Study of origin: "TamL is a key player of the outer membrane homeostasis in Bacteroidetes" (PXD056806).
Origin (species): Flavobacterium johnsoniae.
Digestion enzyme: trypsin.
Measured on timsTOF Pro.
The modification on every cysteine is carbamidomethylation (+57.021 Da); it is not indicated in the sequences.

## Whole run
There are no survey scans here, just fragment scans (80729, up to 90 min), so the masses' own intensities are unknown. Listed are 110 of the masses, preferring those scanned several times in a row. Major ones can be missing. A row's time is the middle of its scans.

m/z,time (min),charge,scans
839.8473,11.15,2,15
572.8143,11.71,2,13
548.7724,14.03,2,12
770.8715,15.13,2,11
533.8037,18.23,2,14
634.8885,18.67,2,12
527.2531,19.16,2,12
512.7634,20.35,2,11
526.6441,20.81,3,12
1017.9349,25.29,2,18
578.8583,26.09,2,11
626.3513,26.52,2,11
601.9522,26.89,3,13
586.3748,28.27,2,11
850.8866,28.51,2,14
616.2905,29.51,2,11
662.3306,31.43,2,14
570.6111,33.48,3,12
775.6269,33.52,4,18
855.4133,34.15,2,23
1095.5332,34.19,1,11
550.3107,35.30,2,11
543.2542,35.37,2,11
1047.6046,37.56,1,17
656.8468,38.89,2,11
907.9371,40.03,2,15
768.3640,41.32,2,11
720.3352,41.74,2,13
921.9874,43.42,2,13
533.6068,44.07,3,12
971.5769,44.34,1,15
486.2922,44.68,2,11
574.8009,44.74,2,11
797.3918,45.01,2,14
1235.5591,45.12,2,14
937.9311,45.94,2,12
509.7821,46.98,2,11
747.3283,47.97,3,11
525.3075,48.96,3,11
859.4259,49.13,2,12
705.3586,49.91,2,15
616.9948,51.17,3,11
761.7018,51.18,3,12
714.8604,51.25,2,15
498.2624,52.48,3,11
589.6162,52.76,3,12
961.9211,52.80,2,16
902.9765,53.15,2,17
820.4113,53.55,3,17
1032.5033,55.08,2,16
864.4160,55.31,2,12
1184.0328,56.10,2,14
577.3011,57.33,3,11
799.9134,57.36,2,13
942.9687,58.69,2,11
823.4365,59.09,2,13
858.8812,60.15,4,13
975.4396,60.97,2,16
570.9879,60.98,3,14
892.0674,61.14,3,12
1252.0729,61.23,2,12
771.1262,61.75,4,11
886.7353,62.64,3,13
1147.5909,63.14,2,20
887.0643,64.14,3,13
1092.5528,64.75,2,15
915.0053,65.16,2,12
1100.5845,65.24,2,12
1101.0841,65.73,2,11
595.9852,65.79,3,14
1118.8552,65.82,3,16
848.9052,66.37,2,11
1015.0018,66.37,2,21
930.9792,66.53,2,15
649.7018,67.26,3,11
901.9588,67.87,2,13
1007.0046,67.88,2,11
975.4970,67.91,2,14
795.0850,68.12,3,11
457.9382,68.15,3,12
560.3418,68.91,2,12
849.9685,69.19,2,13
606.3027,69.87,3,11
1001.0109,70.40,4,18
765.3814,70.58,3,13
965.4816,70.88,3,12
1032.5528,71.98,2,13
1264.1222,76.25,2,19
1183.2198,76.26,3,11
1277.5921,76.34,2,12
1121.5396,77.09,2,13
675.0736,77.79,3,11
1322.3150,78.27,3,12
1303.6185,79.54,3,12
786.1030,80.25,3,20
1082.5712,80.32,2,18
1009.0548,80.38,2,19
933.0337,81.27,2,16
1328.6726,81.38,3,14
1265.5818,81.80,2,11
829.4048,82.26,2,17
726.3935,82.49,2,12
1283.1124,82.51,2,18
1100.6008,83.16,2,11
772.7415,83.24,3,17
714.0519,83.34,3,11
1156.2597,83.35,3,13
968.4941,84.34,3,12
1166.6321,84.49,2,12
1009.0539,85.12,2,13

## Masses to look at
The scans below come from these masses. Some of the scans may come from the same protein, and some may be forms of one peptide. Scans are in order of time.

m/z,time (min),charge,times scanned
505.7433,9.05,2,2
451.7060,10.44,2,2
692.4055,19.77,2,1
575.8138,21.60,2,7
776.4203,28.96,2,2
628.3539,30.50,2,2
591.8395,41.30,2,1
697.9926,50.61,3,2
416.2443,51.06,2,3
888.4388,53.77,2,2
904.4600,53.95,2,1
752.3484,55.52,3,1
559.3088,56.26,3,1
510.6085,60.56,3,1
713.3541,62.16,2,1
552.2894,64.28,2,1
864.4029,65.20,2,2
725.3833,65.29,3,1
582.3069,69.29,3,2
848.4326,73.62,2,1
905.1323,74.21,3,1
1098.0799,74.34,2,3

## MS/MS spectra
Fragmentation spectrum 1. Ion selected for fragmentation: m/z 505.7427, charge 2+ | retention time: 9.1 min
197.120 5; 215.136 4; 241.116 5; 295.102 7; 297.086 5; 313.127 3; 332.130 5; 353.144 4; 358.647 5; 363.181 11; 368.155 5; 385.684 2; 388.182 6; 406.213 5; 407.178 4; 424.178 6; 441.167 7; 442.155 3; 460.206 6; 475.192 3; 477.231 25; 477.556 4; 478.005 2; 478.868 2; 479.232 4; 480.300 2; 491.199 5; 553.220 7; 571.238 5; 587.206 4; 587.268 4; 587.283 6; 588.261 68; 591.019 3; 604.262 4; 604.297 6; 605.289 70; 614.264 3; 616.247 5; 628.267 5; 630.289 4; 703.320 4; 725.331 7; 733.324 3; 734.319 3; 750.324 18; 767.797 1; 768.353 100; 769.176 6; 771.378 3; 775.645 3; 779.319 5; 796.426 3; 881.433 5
Ions assigned:
* 477.231 = y4
* 605.289 = y5
* 768.353 = y6
* 881.433 = y7
* 460.206 = y4-NH3
* 587.283 = y5-H2O
* 588.261 = y5-NH3
* 630.289 = b5-H2O
Proposed peptide: ELYQNSEK
Confidence in the match: confident, 99%

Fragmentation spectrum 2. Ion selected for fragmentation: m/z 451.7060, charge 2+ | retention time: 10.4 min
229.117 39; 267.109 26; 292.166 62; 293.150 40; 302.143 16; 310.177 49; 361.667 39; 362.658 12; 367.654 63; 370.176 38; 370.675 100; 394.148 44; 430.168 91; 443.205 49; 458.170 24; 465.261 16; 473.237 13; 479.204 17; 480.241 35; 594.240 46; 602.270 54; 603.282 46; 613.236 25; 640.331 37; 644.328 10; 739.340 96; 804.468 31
Ions assigned:
* 473.237 = y4
* 430.168 = b3
Proposed peptide: NEWPNDK
Confidence in the match: tentative, 60%

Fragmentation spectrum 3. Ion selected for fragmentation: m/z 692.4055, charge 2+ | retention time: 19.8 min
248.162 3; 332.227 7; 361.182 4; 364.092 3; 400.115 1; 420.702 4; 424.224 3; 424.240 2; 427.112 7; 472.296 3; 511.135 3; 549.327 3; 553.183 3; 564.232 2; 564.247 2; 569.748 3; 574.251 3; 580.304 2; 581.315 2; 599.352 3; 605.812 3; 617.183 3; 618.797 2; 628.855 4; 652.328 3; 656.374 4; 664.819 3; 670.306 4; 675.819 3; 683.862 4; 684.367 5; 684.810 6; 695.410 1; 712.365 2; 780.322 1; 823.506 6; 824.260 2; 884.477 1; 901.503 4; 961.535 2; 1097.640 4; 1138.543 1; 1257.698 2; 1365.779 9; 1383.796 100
Ions assigned:
* 332.227 = y3
* 901.503 = y8
* 1097.640 = y10
* 549.327 = y10 2+
* 823.506 = b8
* 656.374 = y6-H2O
* 884.477 = y8-NH3
* 580.304 = b6-NH3
* 1383.796 = prec
Proposed peptide: KTGPVNILNDGKK
Confidence in the match: fairly confident, 90%

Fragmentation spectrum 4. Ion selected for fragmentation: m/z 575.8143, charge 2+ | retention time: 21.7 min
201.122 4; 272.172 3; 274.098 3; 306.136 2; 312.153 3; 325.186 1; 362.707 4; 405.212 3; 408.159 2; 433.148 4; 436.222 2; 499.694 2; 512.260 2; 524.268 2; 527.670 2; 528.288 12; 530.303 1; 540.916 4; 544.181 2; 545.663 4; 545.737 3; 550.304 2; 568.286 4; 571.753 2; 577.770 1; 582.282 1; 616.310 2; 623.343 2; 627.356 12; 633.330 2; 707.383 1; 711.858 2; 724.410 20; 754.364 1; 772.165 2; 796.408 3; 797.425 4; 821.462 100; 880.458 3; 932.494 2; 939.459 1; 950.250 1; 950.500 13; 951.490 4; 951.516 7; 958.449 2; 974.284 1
Ions assigned:
* 272.172 = y2
* 528.288 = y4
* 627.356 = y5
* 724.410 = y6
* 362.707 = y6 2+
* 821.462 = y7
* 950.500 = y8
* 201.122 = b2
* 524.268 = b5
* 623.343 = b6
* 707.383 = y6-NH3
* 932.494 = y8-H2O
* 312.153 = b3-H2O
* 325.186 = int PVQ
Proposed peptide: TVEPPVQQPR
Confidence in the match: confident, 99%

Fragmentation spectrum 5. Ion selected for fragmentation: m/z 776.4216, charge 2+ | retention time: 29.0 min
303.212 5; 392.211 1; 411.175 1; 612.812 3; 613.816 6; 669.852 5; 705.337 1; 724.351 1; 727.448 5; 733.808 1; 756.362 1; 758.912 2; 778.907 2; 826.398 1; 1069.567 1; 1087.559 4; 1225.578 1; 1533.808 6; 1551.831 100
Ions assigned:
* 303.212 = y2
* 727.448 = y6
* 1087.559 = y9
* 612.812 = y10 2+
* 1069.567 = y9-H2O
* 1551.831 = prec
Proposed peptide: TIIHCEAPLVDKR
Confidence in the match: fairly confident, 90%

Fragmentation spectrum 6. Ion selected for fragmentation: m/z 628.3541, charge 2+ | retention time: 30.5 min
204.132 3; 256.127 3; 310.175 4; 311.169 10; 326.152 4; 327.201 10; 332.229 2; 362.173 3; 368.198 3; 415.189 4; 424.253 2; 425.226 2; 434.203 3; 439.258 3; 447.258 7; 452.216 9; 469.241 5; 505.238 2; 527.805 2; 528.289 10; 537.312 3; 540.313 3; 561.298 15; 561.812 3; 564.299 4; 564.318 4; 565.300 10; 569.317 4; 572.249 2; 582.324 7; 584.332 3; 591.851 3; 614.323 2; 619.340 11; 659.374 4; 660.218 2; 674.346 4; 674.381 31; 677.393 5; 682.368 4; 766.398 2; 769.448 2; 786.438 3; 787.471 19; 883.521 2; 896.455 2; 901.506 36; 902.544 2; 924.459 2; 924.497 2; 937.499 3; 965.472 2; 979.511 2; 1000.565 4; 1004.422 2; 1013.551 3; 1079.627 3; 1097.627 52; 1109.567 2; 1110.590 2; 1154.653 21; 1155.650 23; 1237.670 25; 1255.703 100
Against scan 3, this peptide measures about 128.10 Da lighter. The peaks in common include scan 3's y3, y8 and y10.
Ions assigned:
* 332.229 = y3
* 447.258 = y4
* 561.298 = y5
* 674.381 = y6
* 787.471 = y7
* 901.506 = y8
* 1000.565 = y9
* 1097.627 = y10
* 1154.653 = y11
* 256.127 = b3
* 469.241 = b5
* 582.324 = b6
* 769.448 = y7-H2O
* 1079.627 = y10-H2O
* 540.313 = y10-H2O 2+
* 569.317 = y11-NH3 2+
* 452.216 = b5-NH3
* 564.318 = b6-H2O
* 565.300 = b6-NH3
* 677.393 = b7-H2O
* 619.340 = prec-H2O 2+
* 1255.703 = prec
* 311.169 = int PVN
* 327.201 = int VNI
* 424.253 = int PVNI
* 1155.650 = y11 isotope
Proposed peptide: TGPVNILNDGKK
Confidence in the match: confident, 99%

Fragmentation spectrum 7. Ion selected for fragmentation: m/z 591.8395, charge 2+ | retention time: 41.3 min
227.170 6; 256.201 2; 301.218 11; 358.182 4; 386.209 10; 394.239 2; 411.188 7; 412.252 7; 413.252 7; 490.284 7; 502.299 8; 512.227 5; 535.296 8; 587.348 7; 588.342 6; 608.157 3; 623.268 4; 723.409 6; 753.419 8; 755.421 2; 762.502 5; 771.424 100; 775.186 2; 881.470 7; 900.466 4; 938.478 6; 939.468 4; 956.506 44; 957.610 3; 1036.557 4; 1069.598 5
Ions assigned:
* 490.284 = y4
* 587.348 = y5
* 771.424 = y7
* 386.209 = y7 2+
* 956.506 = y9
* 1069.598 = y10
* 535.296 = y10 2+
* 412.252 = b4
* 1036.557 = b10
* 753.419 = y7-H2O
* 881.470 = y8-H2O
* 938.478 = y9-H2O
* 939.468 = y9-NH3
* 394.239 = b4-H2O
* 256.201 = a3
* 411.188 = int PSPE
Proposed peptide: LLGQPSPETLK
Confidence in the match: confident, 99%

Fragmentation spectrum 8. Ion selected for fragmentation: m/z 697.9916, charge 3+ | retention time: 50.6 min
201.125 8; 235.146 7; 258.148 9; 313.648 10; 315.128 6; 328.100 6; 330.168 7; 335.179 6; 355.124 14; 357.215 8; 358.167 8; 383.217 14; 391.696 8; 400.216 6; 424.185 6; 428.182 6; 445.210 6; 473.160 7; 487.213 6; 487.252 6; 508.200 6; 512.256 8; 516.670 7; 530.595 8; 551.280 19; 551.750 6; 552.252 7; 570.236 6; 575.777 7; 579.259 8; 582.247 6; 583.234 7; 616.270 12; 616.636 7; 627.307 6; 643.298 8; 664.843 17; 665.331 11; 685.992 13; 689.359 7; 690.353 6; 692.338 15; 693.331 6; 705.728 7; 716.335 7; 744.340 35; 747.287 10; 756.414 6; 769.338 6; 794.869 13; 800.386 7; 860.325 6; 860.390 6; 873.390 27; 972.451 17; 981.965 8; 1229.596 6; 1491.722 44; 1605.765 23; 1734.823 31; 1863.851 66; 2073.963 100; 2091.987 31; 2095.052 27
Ions assigned:
* 383.217 = y3
* 512.256 = y4
* 643.298 = y5
* 744.340 = y6
* 873.390 = y7
* 972.451 = y8
* 1229.596 = y10
* 664.843 = y11 2+
* 1491.722 = y12
* 1605.765 = y13
* 1734.823 = y14
* 1863.851 = y15
* 981.965 = y16 2+
* 358.167 = b3
* 794.869 = y13-NH3 2+
* 583.234 = b5-H2O
* 747.287 = b6-NH3
* 551.750 = b9-H2O 2+
* 552.252 = b9-NH3 2+
* 716.335 = b12-H2O 2+
* 201.125 = a2
* 330.168 = a3
* 357.215 = int VEK
Proposed peptide: EVEENYVEKVETMEHAR
Confidence in the match: confident, 99%

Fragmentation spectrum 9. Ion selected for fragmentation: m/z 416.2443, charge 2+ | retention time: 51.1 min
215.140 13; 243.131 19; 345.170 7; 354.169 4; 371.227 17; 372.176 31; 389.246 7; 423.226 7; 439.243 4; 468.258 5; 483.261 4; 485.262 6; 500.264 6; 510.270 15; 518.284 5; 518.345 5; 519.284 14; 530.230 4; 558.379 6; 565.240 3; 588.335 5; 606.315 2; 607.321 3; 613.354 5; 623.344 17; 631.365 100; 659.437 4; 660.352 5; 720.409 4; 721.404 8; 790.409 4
Ions assigned: none
Proposed peptide: no confident match

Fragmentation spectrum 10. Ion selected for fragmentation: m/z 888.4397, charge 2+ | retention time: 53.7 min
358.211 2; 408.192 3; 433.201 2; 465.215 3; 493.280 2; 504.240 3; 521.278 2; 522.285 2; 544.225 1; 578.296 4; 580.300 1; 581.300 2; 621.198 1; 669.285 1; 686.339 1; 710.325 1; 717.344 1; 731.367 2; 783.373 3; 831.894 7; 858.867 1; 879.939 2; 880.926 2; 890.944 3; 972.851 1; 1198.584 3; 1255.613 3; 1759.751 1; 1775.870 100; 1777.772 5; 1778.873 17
Ions assigned:
* 433.201 = y4
* 504.240 = y5
* 731.367 = y7
* 1198.584 = y12
* 1255.613 = y13
* 783.373 = y15 2+
* 831.894 = y16 2+
* 358.211 = b3
* 521.278 = b4
* 578.296 = b5
* 493.280 = a4
* 879.939 = prec-NH3 2+
* 1775.870 = prec
Proposed peptide: IPFYGPAGNQINAGNDK
Confidence in the match: confident, 99%

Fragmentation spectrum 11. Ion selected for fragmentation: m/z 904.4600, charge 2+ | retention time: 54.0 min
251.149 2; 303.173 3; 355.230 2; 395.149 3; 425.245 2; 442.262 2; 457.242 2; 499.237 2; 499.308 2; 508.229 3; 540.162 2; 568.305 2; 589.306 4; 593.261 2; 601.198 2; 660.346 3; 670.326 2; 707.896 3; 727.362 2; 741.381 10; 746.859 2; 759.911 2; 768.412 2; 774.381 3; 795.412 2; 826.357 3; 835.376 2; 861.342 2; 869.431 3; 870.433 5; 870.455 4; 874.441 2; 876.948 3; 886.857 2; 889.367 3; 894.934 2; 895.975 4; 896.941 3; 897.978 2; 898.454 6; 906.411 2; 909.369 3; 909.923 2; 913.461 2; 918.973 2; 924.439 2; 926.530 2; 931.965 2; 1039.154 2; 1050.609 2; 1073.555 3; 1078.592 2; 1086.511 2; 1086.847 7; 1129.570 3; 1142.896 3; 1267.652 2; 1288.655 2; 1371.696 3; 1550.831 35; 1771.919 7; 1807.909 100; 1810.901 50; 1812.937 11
Ions assigned:
* 303.173 = y2
* 774.381 = y6
* 1073.555 = y9
* 1550.831 = y13
* 395.149 = b3
* 508.229 = b4
* 1807.909 = prec
Proposed peptide: CPHIQVTVVDLNEQR
Confidence in the match: fairly confident, 90%

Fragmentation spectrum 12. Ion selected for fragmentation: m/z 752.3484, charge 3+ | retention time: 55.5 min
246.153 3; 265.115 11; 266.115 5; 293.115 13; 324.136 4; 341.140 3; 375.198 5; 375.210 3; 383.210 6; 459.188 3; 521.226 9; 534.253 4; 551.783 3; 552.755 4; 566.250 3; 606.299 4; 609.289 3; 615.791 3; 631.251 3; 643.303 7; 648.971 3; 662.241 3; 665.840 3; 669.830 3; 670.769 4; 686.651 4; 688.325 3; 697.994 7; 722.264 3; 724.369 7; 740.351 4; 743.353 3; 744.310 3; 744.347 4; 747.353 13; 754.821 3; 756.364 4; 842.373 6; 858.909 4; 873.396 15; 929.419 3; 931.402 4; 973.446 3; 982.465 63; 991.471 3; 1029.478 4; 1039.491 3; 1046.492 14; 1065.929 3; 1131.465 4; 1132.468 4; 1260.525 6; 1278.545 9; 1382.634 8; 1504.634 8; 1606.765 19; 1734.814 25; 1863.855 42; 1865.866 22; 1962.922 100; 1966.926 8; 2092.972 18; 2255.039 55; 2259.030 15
Relative to scan 8, the neutral mass is about 163.07 Da heavier. Recurring here: that scan's y3, y5, y6, y7, y14 and y15. Shifted by that mass: scan 8's b3 to 521.226 (b4 here).
Ions assigned:
* 246.153 = y2
* 383.210 = y3
* 643.303 = y5
* 744.347 = y6
* 873.396 = y7
* 1734.814 = y14
* 1863.855 = y15
* 1962.922 = y16
* 1046.492 = y17 2+
* 697.994 = y17 3+
* 293.115 = b2
* 521.226 = b4
* 1382.634 = b11
* 606.299 = y10-H2O 2+
* 858.909 = y14-H2O 2+
* 973.446 = y16-NH3 2+
* 747.353 = b12-H2O 2+
* 265.115 = a2
* 2255.039 = prec
Proposed peptide: YEVEENYVEKVETMEHAR
Confidence in the match: confident, 99%

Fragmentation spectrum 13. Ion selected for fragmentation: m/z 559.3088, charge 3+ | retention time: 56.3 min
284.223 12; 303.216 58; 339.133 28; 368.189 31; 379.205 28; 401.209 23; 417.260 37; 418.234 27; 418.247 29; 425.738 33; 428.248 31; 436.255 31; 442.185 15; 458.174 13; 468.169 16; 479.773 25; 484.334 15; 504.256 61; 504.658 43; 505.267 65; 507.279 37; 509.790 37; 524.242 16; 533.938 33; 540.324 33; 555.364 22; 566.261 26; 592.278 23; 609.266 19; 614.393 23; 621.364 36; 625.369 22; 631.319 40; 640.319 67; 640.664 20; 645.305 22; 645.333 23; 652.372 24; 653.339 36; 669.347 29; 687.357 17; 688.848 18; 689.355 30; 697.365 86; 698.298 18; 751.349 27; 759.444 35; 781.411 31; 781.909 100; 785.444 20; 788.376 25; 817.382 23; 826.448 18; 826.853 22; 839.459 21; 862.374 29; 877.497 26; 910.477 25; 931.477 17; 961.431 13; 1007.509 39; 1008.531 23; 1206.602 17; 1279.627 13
Ions assigned:
* 303.216 = y2
* 418.247 = y3
* 505.267 = y4
* 781.411 = y6
* 910.477 = y7
* 1007.509 = y8
* 504.256 = y8 2+
* 1279.627 = y11
* 640.319 = y11 2+
* 781.909 = y14 2+
* 401.209 = y3-NH3
* 631.319 = y11-H2O 2+
* 652.372 = b7-NH3
Proposed peptide: IGLLASNPELYSN(+0.98)KR
Confidence in the match: confident, 98%

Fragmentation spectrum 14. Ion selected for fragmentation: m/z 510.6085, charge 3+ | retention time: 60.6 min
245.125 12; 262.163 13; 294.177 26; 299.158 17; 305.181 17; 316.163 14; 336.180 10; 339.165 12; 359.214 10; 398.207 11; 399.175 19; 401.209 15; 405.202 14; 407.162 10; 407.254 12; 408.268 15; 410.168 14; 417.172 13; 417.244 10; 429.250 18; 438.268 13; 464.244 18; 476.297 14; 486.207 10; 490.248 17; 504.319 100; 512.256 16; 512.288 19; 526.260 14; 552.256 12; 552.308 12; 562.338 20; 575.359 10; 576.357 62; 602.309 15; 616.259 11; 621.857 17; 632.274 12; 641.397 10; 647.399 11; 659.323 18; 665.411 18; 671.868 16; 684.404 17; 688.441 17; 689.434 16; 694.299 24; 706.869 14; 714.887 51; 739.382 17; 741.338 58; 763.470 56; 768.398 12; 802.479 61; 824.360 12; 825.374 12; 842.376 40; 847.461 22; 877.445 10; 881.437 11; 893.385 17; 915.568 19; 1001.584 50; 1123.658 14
Ions assigned:
* 504.319 = y4
* 575.359 = y5
* 688.441 = y6
* 802.479 = y7
* 915.568 = y8
* 1123.658 = y10
* 562.338 = y10 2+
* 714.887 = y13 2+
* 407.162 = b4
* 842.376 = b8
* 824.360 = b8-H2O
* 316.163 = int APF
* 429.250 = int IAPF
Proposed peptide: TSAM(+15.99)HAINIAPFIK
Confidence in the match: confident, 99%

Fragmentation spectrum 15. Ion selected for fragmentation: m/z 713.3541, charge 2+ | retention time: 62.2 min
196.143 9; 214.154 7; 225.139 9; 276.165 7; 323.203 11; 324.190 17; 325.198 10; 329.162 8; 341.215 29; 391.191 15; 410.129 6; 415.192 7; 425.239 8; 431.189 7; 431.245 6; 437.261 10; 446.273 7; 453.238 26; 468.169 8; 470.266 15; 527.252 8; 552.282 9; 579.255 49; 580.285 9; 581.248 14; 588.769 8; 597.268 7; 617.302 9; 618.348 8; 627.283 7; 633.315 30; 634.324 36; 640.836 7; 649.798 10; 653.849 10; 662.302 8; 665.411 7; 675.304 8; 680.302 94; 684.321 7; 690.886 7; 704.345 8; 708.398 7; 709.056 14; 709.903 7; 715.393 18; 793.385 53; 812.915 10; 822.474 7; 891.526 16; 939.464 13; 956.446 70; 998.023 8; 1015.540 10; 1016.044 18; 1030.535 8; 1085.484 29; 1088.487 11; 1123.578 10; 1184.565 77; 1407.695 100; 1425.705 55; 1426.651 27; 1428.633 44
Ions assigned:
* 276.165 = y2
* 391.191 = y3
* 579.255 = y5
* 680.302 = y6
* 793.385 = y7
* 956.446 = y8
* 1085.484 = y9
* 1184.565 = y10
* 341.215 = b3
* 470.266 = b4
* 633.315 = b5
* 662.302 = y6-H2O
* 323.203 = b3-H2O
* 324.190 = b3-NH3
* 453.238 = b4-NH3
* 214.154 = a2
* 704.345 = prec-H2O 2+
* 1425.705 = prec
Proposed peptide: QLVEYITGMDTR
Confidence in the match: confident, 99%

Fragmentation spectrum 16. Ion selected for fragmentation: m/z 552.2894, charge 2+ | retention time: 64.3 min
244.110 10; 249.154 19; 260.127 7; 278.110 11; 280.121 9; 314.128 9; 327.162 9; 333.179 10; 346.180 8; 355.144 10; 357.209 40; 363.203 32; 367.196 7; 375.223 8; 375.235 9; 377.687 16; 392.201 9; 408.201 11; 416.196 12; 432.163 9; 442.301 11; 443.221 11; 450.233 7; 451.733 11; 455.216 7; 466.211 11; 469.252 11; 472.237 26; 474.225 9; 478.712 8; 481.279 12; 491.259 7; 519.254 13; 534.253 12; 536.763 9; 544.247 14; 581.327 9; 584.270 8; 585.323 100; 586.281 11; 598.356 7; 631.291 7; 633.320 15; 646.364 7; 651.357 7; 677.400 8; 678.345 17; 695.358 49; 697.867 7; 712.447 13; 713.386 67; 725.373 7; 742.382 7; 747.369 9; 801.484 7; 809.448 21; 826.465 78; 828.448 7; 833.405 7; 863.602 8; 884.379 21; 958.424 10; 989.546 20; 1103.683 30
Ions assigned:
* 357.209 = y3
* 713.386 = y6
* 826.465 = y7
* 989.546 = y8
* 278.110 = b2
* 633.320 = b5
* 747.369 = b6
* 809.448 = y7-NH3
* 363.203 = a3
Proposed peptide: NYILENPQL
Confidence in the match: fairly confident, 95%

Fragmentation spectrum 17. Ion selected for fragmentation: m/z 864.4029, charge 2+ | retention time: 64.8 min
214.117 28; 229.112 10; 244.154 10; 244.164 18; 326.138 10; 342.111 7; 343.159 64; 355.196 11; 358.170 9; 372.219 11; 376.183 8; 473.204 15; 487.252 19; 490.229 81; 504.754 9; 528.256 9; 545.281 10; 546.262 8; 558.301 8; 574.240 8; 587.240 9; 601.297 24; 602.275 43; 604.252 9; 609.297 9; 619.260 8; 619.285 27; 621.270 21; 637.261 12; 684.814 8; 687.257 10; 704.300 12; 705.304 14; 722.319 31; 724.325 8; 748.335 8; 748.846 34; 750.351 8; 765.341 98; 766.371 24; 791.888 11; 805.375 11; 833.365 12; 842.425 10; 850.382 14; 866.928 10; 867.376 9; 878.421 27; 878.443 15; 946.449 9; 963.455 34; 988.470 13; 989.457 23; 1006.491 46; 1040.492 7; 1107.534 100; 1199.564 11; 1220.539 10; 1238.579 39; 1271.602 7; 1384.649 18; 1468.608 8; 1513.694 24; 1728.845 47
Ions assigned: none
Proposed peptide: unassigned

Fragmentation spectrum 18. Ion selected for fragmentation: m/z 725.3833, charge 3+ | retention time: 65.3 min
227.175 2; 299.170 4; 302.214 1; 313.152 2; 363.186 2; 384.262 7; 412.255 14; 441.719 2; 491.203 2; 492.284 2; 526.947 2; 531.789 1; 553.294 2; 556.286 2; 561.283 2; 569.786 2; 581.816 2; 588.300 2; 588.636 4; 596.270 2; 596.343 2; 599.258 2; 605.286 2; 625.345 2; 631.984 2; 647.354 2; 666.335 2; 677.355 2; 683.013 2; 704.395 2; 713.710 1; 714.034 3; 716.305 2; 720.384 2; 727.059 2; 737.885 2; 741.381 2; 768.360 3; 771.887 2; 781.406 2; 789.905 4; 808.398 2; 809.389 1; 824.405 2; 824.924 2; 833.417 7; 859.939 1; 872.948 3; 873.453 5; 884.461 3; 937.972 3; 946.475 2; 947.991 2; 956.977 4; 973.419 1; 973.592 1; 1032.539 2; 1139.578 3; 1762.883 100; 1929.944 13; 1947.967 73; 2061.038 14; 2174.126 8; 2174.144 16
Relative to scan 7, this peptide measures about 991.46 Da heavier. Shared peaks include scan 7's b4. Shifted by that mass: that scan's y7 to 1762.883 (y15 here), y9 to 1947.967 (y17 here), y10 to 2061.038 (y18 here).
Ions assigned:
* 363.186 = y3
* 605.286 = y5
* 768.360 = y6
* 569.786 = y9 2+
* 741.381 = y12 2+
* 789.905 = y13 2+
* 833.417 = y14 2+
* 1762.883 = y15
* 1947.967 = y17
* 2061.038 = y18
* 227.175 = b2
* 412.255 = b4
* 596.343 = b6
* 647.354 = b12 2+
* 561.283 = y9-NH3 2+
* 824.405 = y14-H2O 2+
* 872.948 = y15-H2O 2+
* 1929.944 = y17-H2O
* 492.284 = b5-NH3
* 384.262 = a4
* 2174.126 = prec
* 299.170 = int LGQ
* 313.152 = int QPS
* 873.453 = y15-H2O 2+ isotope
Proposed peptide: LLGQPSPETLKELYQNSEK
Confidence in the match: confident, 99%

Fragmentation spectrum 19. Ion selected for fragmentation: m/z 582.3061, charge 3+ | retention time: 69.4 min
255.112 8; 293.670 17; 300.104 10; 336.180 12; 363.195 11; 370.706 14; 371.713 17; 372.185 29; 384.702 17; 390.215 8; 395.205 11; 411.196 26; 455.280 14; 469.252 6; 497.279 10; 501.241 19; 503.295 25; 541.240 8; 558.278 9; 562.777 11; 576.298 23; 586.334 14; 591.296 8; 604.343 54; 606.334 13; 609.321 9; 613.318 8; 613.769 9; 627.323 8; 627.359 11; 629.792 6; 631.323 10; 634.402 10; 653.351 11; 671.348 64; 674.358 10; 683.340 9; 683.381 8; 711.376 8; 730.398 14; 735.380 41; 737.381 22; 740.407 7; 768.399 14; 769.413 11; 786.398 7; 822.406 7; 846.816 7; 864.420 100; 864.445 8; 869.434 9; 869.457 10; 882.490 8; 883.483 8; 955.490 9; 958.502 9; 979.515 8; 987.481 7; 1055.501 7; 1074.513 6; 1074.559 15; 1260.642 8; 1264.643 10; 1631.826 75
Ions assigned:
* 390.215 = y3
* 503.295 = y4
* 604.343 = y5
* 735.380 = y6
* 864.420 = y7
* 1074.559 = y9
* 1260.642 = y10
* 730.398 = y12 2+
* 1631.826 = y14
* 671.348 = b6
* 336.180 = b6 2+
* 768.399 = b7
* 384.702 = b7 2+
* 586.334 = y5-H2O
* 293.670 = y5-H2O 2+
* 653.351 = b6-H2O
* 864.445 = b8-NH3
* 562.777 = b10-NH3 2+
* 740.407 = a7
* 576.298 = prec-H2O 3+
* 372.185 = int GDAK
Proposed peptide: IGDAKWPIEMTLTNR
Confidence in the match: confident, 99%

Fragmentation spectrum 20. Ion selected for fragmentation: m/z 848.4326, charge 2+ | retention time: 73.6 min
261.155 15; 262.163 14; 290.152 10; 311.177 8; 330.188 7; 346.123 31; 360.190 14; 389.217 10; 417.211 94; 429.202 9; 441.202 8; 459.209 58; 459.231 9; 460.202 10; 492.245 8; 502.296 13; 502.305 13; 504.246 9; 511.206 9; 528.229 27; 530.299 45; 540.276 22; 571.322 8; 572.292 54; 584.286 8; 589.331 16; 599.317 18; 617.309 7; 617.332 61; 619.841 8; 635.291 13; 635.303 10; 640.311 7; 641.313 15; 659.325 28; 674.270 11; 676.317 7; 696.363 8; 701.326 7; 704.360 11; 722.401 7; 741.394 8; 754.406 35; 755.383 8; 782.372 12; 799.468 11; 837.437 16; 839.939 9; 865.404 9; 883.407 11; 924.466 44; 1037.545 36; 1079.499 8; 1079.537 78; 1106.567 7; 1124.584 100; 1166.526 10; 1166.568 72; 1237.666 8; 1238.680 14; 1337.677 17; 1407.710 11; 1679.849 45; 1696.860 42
Ions assigned:
* 722.401 = y6
* 837.437 = y7
* 924.466 = y8
* 1037.545 = y9
* 1124.584 = y10
* 1237.666 = y11
* 346.123 = b3
* 459.209 = b4
* 572.292 = b5
* 659.325 = b6
* 1106.567 = y10-H2O
* 441.202 = b4-H2O
* 641.313 = b6-H2O
Proposed peptide: SEELISISDETFVVK
Confidence in the match: confident, 99%

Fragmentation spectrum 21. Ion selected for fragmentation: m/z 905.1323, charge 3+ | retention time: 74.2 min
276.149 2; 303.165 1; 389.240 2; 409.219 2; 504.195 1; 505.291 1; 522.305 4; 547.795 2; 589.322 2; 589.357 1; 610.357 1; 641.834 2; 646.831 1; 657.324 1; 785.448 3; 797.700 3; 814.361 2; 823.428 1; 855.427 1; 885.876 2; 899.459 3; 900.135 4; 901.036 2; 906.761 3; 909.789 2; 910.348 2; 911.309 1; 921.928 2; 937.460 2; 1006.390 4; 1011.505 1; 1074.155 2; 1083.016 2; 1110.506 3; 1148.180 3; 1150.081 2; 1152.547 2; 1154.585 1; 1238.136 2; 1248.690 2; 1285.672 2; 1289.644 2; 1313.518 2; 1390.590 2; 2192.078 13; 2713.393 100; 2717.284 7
Ions assigned:
* 389.240 = y3
* 589.357 = y5
* 2192.078 = y20
* 1238.136 = y23 2+
* 409.219 = b4
* 522.305 = b5
* 937.460 = y17-NH3 2+
* 1154.585 = b22-NH3 2+
* 899.459 = prec-NH3 3+
* 2713.393 = prec
Proposed peptide: HTAVIPFGGNVITDDIKEGCSIIEK
Confidence in the match: tentative, 60%

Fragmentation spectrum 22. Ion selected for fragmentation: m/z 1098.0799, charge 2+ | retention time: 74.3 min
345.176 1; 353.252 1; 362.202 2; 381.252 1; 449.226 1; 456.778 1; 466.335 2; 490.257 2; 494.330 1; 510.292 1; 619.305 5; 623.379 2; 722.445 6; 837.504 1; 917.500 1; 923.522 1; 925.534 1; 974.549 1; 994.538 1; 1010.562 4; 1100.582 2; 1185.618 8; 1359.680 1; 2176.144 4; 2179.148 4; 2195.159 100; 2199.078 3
Ions assigned:
* 362.202 = y3
* 490.257 = y5
* 619.305 = y6
* 1185.618 = y12
* 1359.680 = y14
* 381.252 = b4
* 494.330 = b5
* 623.379 = b6
* 722.445 = b7
* 923.522 = b9
* 1010.562 = b10
* 345.176 = y3-NH3
* 2195.159 = prec
Proposed peptide: GPLLLEVNSSPGLEGIEGATNK
Confidence in the match: fairly confident, 90%

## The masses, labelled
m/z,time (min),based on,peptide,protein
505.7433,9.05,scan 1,ELYQNSEK,Probable alpha-L-glutamate ligase (A0A1M5PDZ4)
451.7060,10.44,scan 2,NEWPNDK (uncertain),"Rhamnogalacturonan acetylesterase (A0A1J7CKZ5), if the peptide is right"
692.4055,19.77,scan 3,KTGPVNILNDGKK,Hypothetical lipoprotein (A5F9Z8)
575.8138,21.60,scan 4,TVEPPVQQPR,ftsA
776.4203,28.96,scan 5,TIIHCEAPLVDKR,Probable alpha-L-glutamate ligase (A0A1M5PDZ4)
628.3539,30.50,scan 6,TGPVNILNDGKK,Hypothetical lipoprotein (A5F9Z8)
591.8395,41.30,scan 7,LLGQPSPETLK,Probable alpha-L-glutamate ligase (A0A1M5PDZ4)
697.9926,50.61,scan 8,EVEENYVEKVETMEHAR,ftsA
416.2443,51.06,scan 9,not assigned,-
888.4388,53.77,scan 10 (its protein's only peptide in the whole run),IPFYGPAGNQINAGNDK,Outer membrane protein beta-barrel domain-containing protein (A0A1M6UZY8) (rests on one peptide)
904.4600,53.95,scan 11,CPHIQVTVVDLNEQR,UDP-glucose 6-dehydrogenase (A5FN20)
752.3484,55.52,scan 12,YEVEENYVEKVETMEHAR,ftsA
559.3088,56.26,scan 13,IGLLASNPELYSN(+0.98)KR,Probable alpha-L-glutamate ligase (A0A1M5PDZ4)
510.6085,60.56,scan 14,TSAM(+15.99)HAINIAPFIK,Probable alpha-L-glutamate ligase (A0A1M5PDZ4)
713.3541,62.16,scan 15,QLVEYITGMDTR,ftsA
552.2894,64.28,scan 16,NYILENPQL,Rhamnogalacturonan acetylesterase (A0A1J7CKZ5)
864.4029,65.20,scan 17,not assigned,-
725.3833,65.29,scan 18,LLGQPSPETLKELYQNSEK,Probable alpha-L-glutamate ligase (A0A1M5PDZ4)
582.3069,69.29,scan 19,IGDAKWPIEMTLTNR,Probable alpha-L-glutamate ligase (A0A1M5PDZ4)
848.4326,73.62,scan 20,SEELISISDETFVVK,Hypothetical lipoprotein (A5F9Z8)
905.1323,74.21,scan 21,HTAVIPFGGNVITDDIKEGCSIIEK (uncertain),"ftsA, if the peptide is right"
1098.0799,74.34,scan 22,GPLLLEVNSSPGLEGIEGATNK,Probable alpha-L-glutamate ligase (A0A1M5PDZ4)

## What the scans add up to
- Scans 1, 5, 7, 13, 14, 18, 19 and 22: 8 peptides of Probable alpha-L-glutamate ligase (SAMN05444388_105330, A0A1M5PDZ4). These scans cover residues 34-47, 66-78, 99-113, 140-158, 165-179 and 418-439 of its 455 residues.
- Scans 3, 6 and 20: 3 peptides of Hypothetical lipoprotein (Fjoh_4978, A5F9Z8). These scans cover residues 107-121 and 132-144 of its 146 residues.
- Scans 4, 8, 12 and 15: 4 peptides of Cell division protein FtsA (ftsA, A5FIX0). These scans cover residues 341-352 and 407-434 of its 470 residues. Scan 21 may belong here too.